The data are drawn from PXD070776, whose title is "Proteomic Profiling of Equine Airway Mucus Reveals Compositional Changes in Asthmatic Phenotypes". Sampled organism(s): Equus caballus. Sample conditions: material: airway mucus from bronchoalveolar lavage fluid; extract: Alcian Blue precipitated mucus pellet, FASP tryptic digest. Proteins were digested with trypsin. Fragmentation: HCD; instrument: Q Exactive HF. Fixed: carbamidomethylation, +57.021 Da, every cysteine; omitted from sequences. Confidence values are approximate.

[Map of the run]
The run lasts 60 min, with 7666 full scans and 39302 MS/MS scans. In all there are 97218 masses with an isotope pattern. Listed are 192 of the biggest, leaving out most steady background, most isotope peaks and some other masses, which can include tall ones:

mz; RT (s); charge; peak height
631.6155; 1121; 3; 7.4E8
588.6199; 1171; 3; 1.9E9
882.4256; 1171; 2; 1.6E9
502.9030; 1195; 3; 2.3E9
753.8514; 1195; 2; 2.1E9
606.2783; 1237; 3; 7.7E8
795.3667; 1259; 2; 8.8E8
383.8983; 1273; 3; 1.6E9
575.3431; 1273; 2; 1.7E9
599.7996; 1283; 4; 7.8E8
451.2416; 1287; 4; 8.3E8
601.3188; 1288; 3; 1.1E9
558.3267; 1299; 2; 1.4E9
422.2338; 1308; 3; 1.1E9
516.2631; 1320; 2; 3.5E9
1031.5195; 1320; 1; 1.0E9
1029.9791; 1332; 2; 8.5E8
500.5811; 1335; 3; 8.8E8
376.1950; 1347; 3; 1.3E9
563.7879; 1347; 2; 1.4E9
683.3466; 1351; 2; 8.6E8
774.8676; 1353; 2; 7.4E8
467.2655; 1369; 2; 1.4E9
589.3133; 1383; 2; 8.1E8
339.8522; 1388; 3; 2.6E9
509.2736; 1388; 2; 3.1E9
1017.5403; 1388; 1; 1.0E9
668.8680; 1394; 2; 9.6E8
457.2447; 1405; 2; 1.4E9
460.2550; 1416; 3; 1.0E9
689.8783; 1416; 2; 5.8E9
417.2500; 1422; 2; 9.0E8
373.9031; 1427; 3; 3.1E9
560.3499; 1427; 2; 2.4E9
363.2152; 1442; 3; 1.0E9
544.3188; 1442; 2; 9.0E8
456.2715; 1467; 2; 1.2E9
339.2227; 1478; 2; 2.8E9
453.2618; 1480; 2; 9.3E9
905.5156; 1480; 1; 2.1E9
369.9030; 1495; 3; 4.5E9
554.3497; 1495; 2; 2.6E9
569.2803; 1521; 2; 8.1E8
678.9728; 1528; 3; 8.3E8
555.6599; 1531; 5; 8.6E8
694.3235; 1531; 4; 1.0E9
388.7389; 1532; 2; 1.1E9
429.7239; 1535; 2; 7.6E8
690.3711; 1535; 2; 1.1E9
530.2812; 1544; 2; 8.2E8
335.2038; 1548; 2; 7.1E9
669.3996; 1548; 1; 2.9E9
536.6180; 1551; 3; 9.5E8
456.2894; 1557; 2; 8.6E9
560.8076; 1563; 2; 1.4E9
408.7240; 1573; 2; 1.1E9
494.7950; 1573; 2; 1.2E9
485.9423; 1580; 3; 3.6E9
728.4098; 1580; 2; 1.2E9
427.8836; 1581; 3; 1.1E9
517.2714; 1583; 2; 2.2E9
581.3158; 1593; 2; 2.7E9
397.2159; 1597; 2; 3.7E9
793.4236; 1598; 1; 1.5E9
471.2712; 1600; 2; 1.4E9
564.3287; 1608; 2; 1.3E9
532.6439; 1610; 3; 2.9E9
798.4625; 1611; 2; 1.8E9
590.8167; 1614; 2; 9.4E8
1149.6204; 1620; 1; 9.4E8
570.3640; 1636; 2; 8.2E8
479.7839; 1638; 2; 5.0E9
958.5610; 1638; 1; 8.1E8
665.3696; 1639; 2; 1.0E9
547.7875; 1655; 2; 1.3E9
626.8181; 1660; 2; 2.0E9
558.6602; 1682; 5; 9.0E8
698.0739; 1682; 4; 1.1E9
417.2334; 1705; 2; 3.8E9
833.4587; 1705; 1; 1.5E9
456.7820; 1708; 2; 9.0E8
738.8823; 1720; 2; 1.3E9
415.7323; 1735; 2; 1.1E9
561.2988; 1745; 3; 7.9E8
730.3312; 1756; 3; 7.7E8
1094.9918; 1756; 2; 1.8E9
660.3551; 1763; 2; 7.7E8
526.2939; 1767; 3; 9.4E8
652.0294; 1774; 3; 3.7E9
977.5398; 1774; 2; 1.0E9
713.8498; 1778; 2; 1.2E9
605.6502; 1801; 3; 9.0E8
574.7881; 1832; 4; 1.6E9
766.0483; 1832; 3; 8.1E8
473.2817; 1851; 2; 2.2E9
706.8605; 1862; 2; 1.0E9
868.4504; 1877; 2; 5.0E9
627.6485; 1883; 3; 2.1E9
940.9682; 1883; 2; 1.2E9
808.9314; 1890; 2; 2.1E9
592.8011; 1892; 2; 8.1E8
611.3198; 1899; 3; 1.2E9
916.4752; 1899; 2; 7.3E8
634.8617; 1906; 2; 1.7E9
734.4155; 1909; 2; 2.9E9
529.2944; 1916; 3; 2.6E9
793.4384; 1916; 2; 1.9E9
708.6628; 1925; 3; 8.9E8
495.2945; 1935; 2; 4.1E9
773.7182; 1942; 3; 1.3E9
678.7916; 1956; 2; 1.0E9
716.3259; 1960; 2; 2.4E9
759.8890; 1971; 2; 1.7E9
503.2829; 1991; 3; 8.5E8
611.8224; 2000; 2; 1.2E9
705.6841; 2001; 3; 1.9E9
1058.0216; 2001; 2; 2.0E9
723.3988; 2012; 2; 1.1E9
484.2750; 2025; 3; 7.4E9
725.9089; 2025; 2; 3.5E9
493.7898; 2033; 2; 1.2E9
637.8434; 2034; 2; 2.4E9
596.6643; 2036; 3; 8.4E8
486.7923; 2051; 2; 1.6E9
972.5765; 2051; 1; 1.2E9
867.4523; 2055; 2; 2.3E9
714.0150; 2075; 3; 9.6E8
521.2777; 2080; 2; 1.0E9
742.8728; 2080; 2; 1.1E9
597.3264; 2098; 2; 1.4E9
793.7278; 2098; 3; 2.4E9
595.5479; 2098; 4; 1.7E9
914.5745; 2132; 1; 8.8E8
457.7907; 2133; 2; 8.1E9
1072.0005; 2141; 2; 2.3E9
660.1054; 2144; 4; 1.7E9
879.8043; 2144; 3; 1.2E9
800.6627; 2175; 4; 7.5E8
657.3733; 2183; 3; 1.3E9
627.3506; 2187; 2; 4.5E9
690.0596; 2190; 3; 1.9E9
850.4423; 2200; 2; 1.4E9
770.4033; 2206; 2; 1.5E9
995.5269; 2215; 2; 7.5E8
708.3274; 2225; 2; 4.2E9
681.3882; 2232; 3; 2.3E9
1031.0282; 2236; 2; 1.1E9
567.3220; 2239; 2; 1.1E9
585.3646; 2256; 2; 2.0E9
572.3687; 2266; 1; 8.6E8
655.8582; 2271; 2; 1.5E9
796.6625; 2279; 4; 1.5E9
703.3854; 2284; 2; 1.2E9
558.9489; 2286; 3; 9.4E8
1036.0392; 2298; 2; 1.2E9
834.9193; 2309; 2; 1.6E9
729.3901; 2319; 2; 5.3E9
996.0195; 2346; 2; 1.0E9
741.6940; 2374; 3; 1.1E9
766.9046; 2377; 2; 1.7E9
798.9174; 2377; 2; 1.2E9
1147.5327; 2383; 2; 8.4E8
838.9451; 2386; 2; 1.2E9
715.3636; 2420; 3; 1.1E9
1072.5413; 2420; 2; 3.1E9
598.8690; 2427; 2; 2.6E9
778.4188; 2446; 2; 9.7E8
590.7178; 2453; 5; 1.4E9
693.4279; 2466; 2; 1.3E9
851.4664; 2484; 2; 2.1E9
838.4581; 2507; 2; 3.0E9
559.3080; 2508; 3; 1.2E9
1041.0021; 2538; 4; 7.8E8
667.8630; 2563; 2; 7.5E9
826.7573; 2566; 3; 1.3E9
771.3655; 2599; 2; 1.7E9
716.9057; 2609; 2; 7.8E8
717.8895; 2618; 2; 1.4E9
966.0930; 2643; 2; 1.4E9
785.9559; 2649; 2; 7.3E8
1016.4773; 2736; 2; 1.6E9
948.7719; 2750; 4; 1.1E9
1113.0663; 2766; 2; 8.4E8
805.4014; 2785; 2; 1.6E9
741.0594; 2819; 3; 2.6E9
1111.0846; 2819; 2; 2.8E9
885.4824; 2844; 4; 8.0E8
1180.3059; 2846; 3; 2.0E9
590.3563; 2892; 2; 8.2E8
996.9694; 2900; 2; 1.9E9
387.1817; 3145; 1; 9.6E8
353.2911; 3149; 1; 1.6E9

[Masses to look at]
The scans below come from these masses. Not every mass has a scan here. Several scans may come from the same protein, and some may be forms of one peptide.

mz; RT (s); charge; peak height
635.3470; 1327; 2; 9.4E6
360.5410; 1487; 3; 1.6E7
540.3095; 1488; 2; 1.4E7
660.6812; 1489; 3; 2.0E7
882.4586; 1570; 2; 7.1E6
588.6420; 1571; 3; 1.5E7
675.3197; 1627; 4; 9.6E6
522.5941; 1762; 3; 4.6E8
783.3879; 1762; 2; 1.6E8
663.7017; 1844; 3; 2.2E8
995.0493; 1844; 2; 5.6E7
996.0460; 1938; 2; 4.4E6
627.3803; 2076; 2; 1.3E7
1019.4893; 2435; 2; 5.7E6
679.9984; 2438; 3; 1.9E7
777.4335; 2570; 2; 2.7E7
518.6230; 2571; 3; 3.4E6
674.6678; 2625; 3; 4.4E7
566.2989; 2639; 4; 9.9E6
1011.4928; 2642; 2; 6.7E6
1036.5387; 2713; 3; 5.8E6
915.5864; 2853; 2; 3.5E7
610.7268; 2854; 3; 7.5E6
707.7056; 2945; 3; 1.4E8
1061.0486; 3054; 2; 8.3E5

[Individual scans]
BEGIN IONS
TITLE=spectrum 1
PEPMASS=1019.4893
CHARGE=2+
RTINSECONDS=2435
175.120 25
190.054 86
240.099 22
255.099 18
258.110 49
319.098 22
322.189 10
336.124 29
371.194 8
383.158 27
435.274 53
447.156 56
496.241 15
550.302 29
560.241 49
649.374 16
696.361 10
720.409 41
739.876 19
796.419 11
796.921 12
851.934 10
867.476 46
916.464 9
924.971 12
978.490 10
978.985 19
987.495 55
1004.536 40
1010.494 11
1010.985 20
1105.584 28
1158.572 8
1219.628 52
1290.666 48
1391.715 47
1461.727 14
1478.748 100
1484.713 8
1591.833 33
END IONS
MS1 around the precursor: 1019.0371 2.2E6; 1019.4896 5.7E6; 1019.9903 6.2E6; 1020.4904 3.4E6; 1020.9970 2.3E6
Likeliest peptide: [+42.0106]-M[+15.9949]EQLSTANTHFAVDLFR
Estimated probability: 90%
Other contenders: none close
From: Leukocyte elastase inhibitor (SERPINB1, P05619)
Ions assigned:
1478.748	y13
190.054	b1
447.156	b3
987.495	precursor-CH4SO++
435.274	y3
1219.628	y10
560.241	b4
258.110	internal EQ
1290.666	y11
1391.715	y12
867.476	y7
720.409	y6
1004.536	y8
1591.833	y14
550.302	y4
1105.584	y9
383.158	b3-CH4SO
175.120	y1
319.098	b2
240.099	internal EQ-H2O
1010.985	precursor-NH3++
739.876	y13++
255.099	b2-CH4SO
649.374	y5
496.241	b4-CH4SO
1461.727	y13-NH3
924.971	y16++
796.921	y14++ iso1
1010.494	precursor-H2O++
796.419	y14++
322.189	y2
696.361	y12++
851.934	y15-NH3++
916.464	y16-NH3++
371.194	internal EQL

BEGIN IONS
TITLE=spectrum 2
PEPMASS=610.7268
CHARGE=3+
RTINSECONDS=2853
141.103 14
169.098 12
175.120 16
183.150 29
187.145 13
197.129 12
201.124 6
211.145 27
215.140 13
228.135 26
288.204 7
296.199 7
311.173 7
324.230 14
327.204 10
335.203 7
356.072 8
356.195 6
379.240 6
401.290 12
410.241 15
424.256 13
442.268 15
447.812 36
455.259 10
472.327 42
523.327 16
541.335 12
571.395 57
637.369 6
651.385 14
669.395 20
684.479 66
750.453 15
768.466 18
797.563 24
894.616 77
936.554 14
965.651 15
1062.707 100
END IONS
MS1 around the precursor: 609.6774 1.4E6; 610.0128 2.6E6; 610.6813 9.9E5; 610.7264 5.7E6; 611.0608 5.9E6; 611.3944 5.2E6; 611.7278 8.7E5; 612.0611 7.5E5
Likeliest peptide: LTVGAVQVPAPLLVALLR
Estimated probability: 99%
Other contenders: none close
From: Monocyte differentiation antigen CD14 (CD14, Q9TTT3)
Ions assigned:
1062.707	y10
894.616	y8
684.479	y6
571.395	y5
472.327	y4
447.812	y8++
183.150	internal PL-CO
211.145	internal PL
228.135	internal VQ
797.563	y7
669.395	b7
768.466	b8
175.120	y1
523.327	b6-H2O
750.453	b8-H2O
965.651	y9
442.268	b5
651.385	b7-H2O
324.230	internal PLL
936.554	b10
141.103	internal PA-CO
424.256	b5-H2O
187.145	a2
215.140	b2
169.098	internal PA
541.335	b6
401.290	y3
197.129	b2-H2O
327.204	internal VQV
296.199	b3-H2O
288.204	y2
356.195	internal GAVQ
201.124	internal TV

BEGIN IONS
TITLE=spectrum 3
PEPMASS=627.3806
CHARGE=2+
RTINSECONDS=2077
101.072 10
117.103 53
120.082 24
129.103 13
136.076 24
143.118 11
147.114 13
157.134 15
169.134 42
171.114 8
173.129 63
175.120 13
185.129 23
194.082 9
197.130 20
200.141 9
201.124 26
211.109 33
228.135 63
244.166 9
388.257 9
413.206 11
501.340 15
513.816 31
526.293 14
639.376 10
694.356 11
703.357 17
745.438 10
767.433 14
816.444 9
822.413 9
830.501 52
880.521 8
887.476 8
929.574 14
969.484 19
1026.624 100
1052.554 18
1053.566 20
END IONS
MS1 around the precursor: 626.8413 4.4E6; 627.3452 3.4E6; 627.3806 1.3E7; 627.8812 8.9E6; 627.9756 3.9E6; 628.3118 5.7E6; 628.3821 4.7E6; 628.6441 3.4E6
Likeliest peptide: VQPVSEILQLK
Estimated probability: 99%
Other contenders: none close
From: Ectonucleotide pyrophosphatase/phosphodiesterase family member 3 (ENPP3, F7CLE3)
Ions assigned:
1026.624	y9
228.135	b2
830.501	y7
211.109	b2-NH3
513.816	y9++
501.340	y4
526.293	internal PVSEI
929.574	y8
147.114	y1
129.103	y1-H2O
413.206	internal PVSE
639.376	internal PVSEIL
101.072	imm(Q)
200.141	a2
388.257	y3

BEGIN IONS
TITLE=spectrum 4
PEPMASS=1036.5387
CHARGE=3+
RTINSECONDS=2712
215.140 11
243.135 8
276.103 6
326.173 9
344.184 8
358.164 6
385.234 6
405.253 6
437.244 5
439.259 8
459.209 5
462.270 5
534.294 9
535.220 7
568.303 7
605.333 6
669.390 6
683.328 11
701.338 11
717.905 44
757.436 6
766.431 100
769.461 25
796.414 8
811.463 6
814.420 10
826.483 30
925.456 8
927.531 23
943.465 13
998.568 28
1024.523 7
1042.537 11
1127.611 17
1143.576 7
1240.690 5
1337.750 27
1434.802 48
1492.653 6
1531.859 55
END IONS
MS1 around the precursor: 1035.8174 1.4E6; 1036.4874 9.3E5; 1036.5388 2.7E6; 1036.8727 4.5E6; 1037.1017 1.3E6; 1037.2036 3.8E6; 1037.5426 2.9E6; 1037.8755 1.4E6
Likeliest peptide: ELTLEDLEVTGTM[+15.9949]QPPPLEATGPPLSSLR
Estimated probability: 99%
Other contenders: none close
From: Monocyte differentiation antigen CD14 (CD14, Q9TTT3)
Ions assigned:
766.431	y15++
1531.859	y15
1434.802	y14
717.905	y14++
826.483	y8
998.568	y10
1337.750	y13
769.461	y7
927.531	y9
1127.611	y11
943.465	b8
683.328	b6-H2O
701.338	b6
1042.537	b9
215.140	a2
814.420	b7
326.173	b3-H2O
534.294	internal PPPLE
344.184	b3
796.414	b7-H2O
925.456	b8-H2O
243.135	b2
439.259	b4-H2O
568.303	b5-H2O
1143.576	b10
1024.523	b9-H2O
276.103	internal M[+15.9949]Q
605.333	internal PPPLEA
405.253	internal PPPL
385.234	y7++
358.164	internal LED
462.270	y4
1240.690	y12
437.244	internal PPLE
459.209	internal TLED

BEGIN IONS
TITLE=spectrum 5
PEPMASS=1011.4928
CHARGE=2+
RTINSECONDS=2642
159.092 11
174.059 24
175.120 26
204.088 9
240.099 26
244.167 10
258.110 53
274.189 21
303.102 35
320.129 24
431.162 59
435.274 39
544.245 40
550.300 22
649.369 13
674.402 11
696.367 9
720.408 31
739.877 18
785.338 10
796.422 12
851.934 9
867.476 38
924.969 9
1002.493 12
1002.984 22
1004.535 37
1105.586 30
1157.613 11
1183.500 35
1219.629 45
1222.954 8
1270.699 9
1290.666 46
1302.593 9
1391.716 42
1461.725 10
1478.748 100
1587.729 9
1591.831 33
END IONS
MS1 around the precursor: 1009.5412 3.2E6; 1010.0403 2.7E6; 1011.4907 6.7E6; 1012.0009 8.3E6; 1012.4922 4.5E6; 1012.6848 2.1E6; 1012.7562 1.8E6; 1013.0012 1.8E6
Compared with scan 1, the neutral mass is about 15.99 Da lighter. The peaks in common include scan 1's y11, y12, y12++, y13, y13++, y14, y14++ and y16++. Shifted by that mass: that scan's b1 to 174.059, b2 to 303.102, b3 to 431.162, b4 to 544.245.
Likeliest peptide: [+42.0106]-MEQLSTANTHFAVDLFR
Estimated probability: 99%
Other contenders: none close
From: Leukocyte elastase inhibitor (SERPINB1, P05619)
Ions assigned:
1478.748	y13
431.162	b3
258.110	internal EQ
1290.666	y11
1219.629	y10
1391.716	y12
544.245	b4
435.274	y3
867.476	y7
1004.535	y8
303.102	b2
1591.831	y14
720.408	y6
1105.586	y9
240.099	internal EQ-H2O
175.120	y1
174.059	b1
1002.984	precursor-NH3++
550.300	y4
739.877	y13++
649.369	y5
1002.493	precursor-H2O++
796.422	y14++
1461.725	y13-NH3
1587.729	b14
851.934	y15-NH3++
696.367	y12++
924.969	y16++
1302.593	b11

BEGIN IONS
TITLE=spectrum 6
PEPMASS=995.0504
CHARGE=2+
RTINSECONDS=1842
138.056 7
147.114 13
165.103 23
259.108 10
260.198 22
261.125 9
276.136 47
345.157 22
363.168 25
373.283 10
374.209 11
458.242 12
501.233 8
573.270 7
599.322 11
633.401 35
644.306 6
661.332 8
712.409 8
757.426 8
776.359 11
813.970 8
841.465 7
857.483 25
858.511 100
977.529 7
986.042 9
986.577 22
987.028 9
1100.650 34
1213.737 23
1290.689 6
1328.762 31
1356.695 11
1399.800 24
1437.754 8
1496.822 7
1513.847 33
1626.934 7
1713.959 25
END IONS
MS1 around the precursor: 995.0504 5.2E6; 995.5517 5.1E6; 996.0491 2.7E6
Likeliest peptide: FQSLNADINKPGAPYILK
Estimated probability: 99%
Other contenders: none close
From: Leukocyte elastase inhibitor (SERPINB1, P05619)
Ions assigned:
858.511	y8
276.136	b2
633.401	y5
1100.650	y10
1513.847	y14
1328.762	y12
857.483	y16++
1713.959	y16
363.168	b3
1399.800	y13
1213.737	y11
345.157	b3-H2O
260.198	y2
147.114	y1
458.242	b4-H2O
599.322	internal PGAPYI
776.359	b7
1356.695	b13
374.209	internal PYI
259.108	b2-NH3
373.283	y3
986.042	precursor-H2O++
261.125	internal PY
661.332	b6
813.970	y15++
757.426	y14++
573.270	b5-NH3
1626.934	y15
1496.822	y14-NH3
644.306	b6-NH3

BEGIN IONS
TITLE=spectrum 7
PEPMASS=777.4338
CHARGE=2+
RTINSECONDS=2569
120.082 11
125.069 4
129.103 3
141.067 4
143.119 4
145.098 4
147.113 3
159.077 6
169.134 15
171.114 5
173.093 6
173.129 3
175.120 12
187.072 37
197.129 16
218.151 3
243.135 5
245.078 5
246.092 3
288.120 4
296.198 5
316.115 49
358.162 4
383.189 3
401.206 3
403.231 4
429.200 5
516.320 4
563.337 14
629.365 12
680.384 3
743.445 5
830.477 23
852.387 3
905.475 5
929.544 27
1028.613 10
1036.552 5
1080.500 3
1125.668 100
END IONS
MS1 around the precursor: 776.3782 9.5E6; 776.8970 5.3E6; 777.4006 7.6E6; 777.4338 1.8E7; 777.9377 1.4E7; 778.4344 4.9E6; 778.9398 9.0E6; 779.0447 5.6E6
Likeliest peptide: ADELPVVSNLILDR
Estimated probability: 99%
Other contenders: none close
From: Monocyte differentiation antigen CD14 (CD14, Q9TTT3)
Ions assigned:
1125.668	y10
316.115	b3
187.072	b2
929.544	y8
830.477	y7
197.129	internal PV
169.134	internal PV-CO
563.337	y10++
175.120	y1
1028.613	y9
159.077	a2
296.198	internal PVV
429.200	b4
743.445	y6
243.135	internal EL
245.078	internal DE
403.231	y3
516.320	y4
288.120	a3
358.162	internal DEL
401.206	a4

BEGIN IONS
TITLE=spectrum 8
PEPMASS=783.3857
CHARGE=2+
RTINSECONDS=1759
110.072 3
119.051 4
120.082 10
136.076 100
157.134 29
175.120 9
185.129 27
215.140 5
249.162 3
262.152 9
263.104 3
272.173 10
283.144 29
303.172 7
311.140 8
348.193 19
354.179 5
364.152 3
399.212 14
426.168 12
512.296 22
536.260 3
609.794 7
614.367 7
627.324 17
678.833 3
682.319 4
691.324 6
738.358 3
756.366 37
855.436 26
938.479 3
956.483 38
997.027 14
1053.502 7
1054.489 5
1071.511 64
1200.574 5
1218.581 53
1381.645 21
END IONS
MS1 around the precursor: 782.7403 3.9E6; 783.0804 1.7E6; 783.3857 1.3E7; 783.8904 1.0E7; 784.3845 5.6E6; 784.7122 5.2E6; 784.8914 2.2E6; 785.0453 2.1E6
Likeliest peptide: ALYFDTVEDIHSR
Estimated probability: 99%
Other contenders: none close
From: Leukocyte elastase inhibitor (SERPINB1, P05619)
Ions assigned:
136.076	imm(Y)
1071.511	y9
1218.581	y10
956.483	y8
756.366	y6
283.144	internal YF-CO
157.134	a2
185.129	b2
855.436	y7
512.296	y4
1381.645	y11
348.193	b3
627.324	y5
399.212	y3
426.168	internal YFD
120.082	imm(F)
262.152	y2
175.120	y1
311.140	internal YF
1053.502	y9-H2O
609.794	y10++
691.324	y11++
1200.574	y10-H2O
682.319	y11-H2O++
110.072	imm(H)
263.104	internal FD
364.152	internal FDT
536.260	y9++
738.358	y6-H2O
938.479	y8-H2O

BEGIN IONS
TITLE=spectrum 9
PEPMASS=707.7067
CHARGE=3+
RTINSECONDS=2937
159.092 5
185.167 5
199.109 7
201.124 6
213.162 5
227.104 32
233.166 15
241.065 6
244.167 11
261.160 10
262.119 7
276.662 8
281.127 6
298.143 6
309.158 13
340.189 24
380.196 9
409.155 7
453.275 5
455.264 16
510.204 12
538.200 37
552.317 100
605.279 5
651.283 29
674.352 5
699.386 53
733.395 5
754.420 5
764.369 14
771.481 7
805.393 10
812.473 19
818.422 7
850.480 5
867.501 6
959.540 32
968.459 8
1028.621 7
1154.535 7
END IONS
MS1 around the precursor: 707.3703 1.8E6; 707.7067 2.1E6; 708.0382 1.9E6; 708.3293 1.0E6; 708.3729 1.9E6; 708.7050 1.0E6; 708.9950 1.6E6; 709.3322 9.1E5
Likeliest peptide: CPAPELPGGPSVFIFPPNPK
Estimated probability: 40%
Other contenders: none close
Ions assigned:
552.317	y5
699.386	y6
959.540	y8
227.104	internal PE
340.189	internal PEL
812.473	y7
455.264	y4
233.166	internal FI-CO
309.158	internal PPN
244.167	y2
261.160	internal FI
276.662	y5++
199.109	internal PE-CO
298.143	internal APE

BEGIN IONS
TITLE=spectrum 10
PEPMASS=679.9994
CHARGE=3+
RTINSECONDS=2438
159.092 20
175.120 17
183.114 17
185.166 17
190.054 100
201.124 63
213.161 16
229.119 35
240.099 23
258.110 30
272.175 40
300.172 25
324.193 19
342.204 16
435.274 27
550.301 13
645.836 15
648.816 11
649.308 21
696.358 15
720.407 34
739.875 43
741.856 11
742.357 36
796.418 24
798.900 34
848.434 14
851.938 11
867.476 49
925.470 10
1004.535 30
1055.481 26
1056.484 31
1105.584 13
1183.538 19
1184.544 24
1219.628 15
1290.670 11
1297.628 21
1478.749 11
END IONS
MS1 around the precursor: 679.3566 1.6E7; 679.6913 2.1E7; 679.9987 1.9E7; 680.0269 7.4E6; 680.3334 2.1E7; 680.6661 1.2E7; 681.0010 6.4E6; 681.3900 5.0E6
The same neutral mass as scan 1, in a different charge state and at about the same time. Recurring here: that scan's y8, y9, y10, y11, y12++, y13, y13++ and y14++.
Likeliest peptide: [+42.0106]-M[+15.9949]EQLSTANTHFAVDLFR
Estimated probability: 99%
Other contenders: none close
From: Leukocyte elastase inhibitor (SERPINB1, P05619)
Ions assigned:
190.054	b1
201.124	internal LS
867.476	y7
739.875	y13++
229.119	internal DL
720.407	y6
258.110	internal EQ
1004.535	y8
435.274	y3
796.418	y14++
240.099	internal EQ-H2O
183.114	internal LS-H2O
175.120	y1
1219.628	y10
696.358	y12++
645.836	y11++
1105.584	y9
550.301	y4
1290.670	y11
851.938	y15-NH3++
1478.749	y13

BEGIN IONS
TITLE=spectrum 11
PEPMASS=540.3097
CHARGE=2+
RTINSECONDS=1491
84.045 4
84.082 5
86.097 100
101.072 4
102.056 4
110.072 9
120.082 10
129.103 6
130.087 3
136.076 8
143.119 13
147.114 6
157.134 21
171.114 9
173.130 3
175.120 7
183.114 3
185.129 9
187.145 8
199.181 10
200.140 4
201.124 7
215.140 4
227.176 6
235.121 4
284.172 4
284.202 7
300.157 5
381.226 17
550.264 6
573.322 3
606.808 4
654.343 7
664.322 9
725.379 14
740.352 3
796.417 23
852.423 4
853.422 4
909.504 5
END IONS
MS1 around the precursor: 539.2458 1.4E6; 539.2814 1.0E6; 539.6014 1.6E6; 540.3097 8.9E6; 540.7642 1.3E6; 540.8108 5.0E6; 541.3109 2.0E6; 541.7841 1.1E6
Likeliest peptide: GLIAALCPHK
Estimated probability: 99%
Other contenders: none close
From: Monocyte differentiation antigen CD14 (CD14, Q9TTT3)
Ions assigned:
86.097	imm(L/I)
796.417	y7
157.134	internal IA-CO
381.226	y3
725.379	y6
143.119	a2
199.181	internal LI-CO
185.129	internal IA
110.072	imm(H)
171.114	b2
654.343	y5
147.114	y1
227.176	internal LI
129.103	y1-H2O
84.082	imm(K-NH3)
909.504	y8
235.121	internal PH
284.172	y2
130.087	y1-NH3

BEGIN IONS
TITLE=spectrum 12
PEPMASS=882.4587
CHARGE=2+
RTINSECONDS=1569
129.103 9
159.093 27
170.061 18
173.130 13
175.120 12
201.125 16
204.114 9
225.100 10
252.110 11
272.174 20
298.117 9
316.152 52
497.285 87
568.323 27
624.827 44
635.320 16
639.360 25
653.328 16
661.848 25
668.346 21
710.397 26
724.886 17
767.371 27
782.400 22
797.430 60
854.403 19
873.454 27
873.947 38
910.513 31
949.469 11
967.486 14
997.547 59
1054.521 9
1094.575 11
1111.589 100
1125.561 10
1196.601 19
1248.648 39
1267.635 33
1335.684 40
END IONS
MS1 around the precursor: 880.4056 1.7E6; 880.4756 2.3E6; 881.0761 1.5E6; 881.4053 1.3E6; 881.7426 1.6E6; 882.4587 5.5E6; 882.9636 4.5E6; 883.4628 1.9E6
Likeliest peptide: SLDLSHNSLSAAAPGAPR
Estimated probability: 99%
Other contenders: none close
From: Monocyte differentiation antigen CD14 (CD14, Q9TTT3)
Ions assigned:
1111.589	y12
497.285	y5
797.430	y9
997.547	y11
316.152	b3
624.827	y13++
1335.684	y14
1248.648	y13
873.947	precursor-NH3++
1267.635	b13
910.513	y10
873.454	precursor-H2O++
568.323	y6
767.371	b7
710.397	y8
639.360	y7
782.400	y16++
668.346	y14++
272.174	y2
1196.601	b12
854.403	b8
724.886	y15++
653.328	b6
201.125	b2
635.320	b6-H2O
967.486	b9
173.130	a2
175.120	y1
252.110	internal HN
1125.561	b11
225.100	internal SH
1054.521	b10

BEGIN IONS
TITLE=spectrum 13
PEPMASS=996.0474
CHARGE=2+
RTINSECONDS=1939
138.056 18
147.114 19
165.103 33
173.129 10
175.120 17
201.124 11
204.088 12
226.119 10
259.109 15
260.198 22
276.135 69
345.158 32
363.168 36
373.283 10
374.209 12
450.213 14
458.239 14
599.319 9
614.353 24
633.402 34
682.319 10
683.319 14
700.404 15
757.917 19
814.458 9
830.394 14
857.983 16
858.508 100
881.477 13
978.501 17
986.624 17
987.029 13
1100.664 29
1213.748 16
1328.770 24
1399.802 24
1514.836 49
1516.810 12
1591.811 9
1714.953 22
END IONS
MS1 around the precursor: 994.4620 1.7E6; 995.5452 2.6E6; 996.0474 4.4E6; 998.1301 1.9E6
Likeliest peptide: FQSLN[+0.9840]ADINKPGAPYILK as its M+1 isotope
Estimated probability: 90%
Other contenders: none close
From: Leukocyte elastase inhibitor (SERPINB1, P05619)
Ions assigned:
858.508	y8
276.135	b2
1514.836	y14
363.168	b3
633.402	y5
345.158	b3-H2O
1100.664	y10
1328.770	y12
1399.802	y13
1714.953	y16
260.198	y2
757.917	y14++
147.114	y1
986.624	y9
1213.748	y11
857.983	y16++
700.404	y13++
259.109	b2-NH3
458.239	b4-H2O
987.029	precursor-NH3++
374.209	internal PYI
201.124	internal SL
373.283	y3
226.119	internal PGA
173.129	internal SL-CO
599.319	internal PGAPYI
814.458	y15++

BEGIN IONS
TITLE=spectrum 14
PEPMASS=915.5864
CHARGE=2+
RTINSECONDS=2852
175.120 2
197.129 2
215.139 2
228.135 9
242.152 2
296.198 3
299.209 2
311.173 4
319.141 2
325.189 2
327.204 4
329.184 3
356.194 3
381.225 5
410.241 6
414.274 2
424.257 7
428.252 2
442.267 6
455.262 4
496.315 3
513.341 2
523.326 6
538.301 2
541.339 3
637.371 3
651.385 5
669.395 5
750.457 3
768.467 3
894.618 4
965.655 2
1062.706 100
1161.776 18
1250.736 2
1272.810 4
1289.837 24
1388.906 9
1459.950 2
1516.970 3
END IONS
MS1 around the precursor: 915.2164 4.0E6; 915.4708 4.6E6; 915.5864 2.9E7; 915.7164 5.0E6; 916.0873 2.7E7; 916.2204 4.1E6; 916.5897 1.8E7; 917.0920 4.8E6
The same neutral mass as scan 2, at another charge and at about the same time. The peaks in common include scan 2's b5, b6, b7, b8, y1, y8, y9 and y10.
Likeliest peptide: LTVGAVQVPAPLLVALLR
Estimated probability: 99%
Other contenders: none close
From: Monocyte differentiation antigen CD14 (CD14, Q9TTT3)
Ions assigned:
1062.706	y10
1289.837	y12
1161.776	y11
1388.906	y13
228.135	internal VQ
424.257	b5-H2O
523.326	b6-H2O
442.267	b5
651.385	b7-H2O
669.395	b7
1272.810	y12-NH3
327.204	internal VQV
894.618	y8
1516.970	y15
750.457	b8-H2O
329.184	internal TVGA
541.339	b6
768.467	b8
296.198	b3-H2O
356.194	internal GAVQ
325.189	internal QVP
197.129	b2-H2O
513.341	a6
414.274	a5
215.139	b2
965.655	y9
1459.950	y14
175.120	y1

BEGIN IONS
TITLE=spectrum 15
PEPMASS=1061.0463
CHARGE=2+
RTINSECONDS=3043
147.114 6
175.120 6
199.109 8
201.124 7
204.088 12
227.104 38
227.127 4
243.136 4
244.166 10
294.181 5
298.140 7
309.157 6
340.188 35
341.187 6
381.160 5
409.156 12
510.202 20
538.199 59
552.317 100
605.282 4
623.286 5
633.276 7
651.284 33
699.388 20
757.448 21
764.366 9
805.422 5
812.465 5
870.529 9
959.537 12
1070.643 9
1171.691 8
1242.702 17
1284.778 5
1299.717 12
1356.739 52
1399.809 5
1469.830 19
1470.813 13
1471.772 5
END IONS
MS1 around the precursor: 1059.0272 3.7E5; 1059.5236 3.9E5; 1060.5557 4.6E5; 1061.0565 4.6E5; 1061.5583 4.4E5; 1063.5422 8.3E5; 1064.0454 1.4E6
Likeliest peptide: CPAPELPGGPSVFIFPPNPK
Estimated probability: 40%
Other contenders: none close
Ions assigned:
552.317	y5
1356.739	y13
340.188	internal PEL
699.388	y6
1242.702	y11
959.537	y8
1299.717	y12
244.166	y2
298.140	internal APE
341.187	y3-NH3
309.157	internal PPN
147.114	y1
812.465	y7

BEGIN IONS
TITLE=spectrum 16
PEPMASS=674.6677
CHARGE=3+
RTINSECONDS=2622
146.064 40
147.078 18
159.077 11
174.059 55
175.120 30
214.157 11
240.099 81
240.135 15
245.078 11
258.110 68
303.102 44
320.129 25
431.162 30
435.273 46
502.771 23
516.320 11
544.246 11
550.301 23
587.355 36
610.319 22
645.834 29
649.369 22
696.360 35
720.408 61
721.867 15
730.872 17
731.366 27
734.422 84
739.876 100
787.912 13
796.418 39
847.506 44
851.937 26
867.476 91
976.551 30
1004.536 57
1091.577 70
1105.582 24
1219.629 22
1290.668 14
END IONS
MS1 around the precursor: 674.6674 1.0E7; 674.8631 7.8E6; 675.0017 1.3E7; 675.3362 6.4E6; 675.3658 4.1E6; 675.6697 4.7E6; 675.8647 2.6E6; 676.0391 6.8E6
Same neutral mass as scan 5, in a different charge state and at about the same time. Shared peaks include scan 5's y7, y8, y9, y10, y11, y12++, y13++ and y14++.
Likeliest peptide: [+42.0106]-MEQLSTANTHFAVDLFR
Estimated probability: 99%
Other contenders: none close
From: Leukocyte elastase inhibitor (SERPINB1, P05619)
Ions assigned:
739.876	y13++
867.476	y7
240.099	internal EQ-H2O
258.110	internal EQ
720.408	y6
1004.536	y8
174.059	b1
435.273	y3
303.102	b2
146.064	a1
796.418	y14++
696.360	y12++
175.120	y1
431.162	b3
645.834	y11++
731.366	y13-NH3++
851.937	y15-NH3++
1105.582	y9
550.301	y4
502.771	y8++
1219.629	y10
610.319	y10++
649.369	y5
730.872	y13-H2O++
1290.668	y11
787.912	y14-NH3++
544.246	b4

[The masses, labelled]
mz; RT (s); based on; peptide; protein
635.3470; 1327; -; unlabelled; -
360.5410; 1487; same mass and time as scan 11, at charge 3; GLIAALCPHK; CD14
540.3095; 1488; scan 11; GLIAALCPHK; CD14
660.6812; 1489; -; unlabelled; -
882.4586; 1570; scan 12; SLDLSHNSLSAAAPGAPR; CD14
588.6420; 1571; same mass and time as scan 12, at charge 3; SLDLSHNSLSAAAPGAPR; CD14
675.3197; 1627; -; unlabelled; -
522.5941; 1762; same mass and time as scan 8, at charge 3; ALYFDTVEDIHSR; SERPINB1
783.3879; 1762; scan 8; ALYFDTVEDIHSR; SERPINB1
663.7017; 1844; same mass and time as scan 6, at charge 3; FQSLNADINKPGAPYILK; SERPINB1
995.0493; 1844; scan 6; FQSLNADINKPGAPYILK; SERPINB1
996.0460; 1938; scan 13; FQSLN[+0.9840]ADINKPGAPYILK as its M+1 isotope; SERPINB1
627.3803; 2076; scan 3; VQPVSEILQLK; ENPP3
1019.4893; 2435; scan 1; [+42.0106]-M[+15.9949]EQLSTANTHFAVDLFR; SERPINB1
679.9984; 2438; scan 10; [+42.0106]-M[+15.9949]EQLSTANTHFAVDLFR; SERPINB1
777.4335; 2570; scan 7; ADELPVVSNLILDR; CD14
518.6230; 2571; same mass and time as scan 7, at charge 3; ADELPVVSNLILDR; CD14
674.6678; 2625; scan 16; [+42.0106]-MEQLSTANTHFAVDLFR; SERPINB1
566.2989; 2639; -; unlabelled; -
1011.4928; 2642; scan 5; [+42.0106]-MEQLSTANTHFAVDLFR; SERPINB1
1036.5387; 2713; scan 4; ELTLEDLEVTGTM[+15.9949]QPPPLEATGPPLSSLR; CD14
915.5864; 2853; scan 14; LTVGAVQVPAPLLVALLR; CD14
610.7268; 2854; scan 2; LTVGAVQVPAPLLVALLR; CD14
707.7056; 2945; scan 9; CPAPELPGGPSVFIFPPNPK (only a guess); -
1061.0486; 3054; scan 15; CPAPELPGGPSVFIFPPNPK (only a guess); -

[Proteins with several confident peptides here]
- Scans 1, 5, 6, 8, 10, 13 and 16: 3 peptides of Leukocyte elastase inhibitor (SERPINB1, P05619). These scans cover residues 1-17 and 57-87 of its 379 residues.
- Scans 2, 4, 7, 11, 12 and 14: 5 peptides of Monocyte differentiation antigen CD14 (CD14, Q9TTT3). These scans cover residues 91-108, 117-145, 208-217, 250-267 and 311-324 of its 369 residues.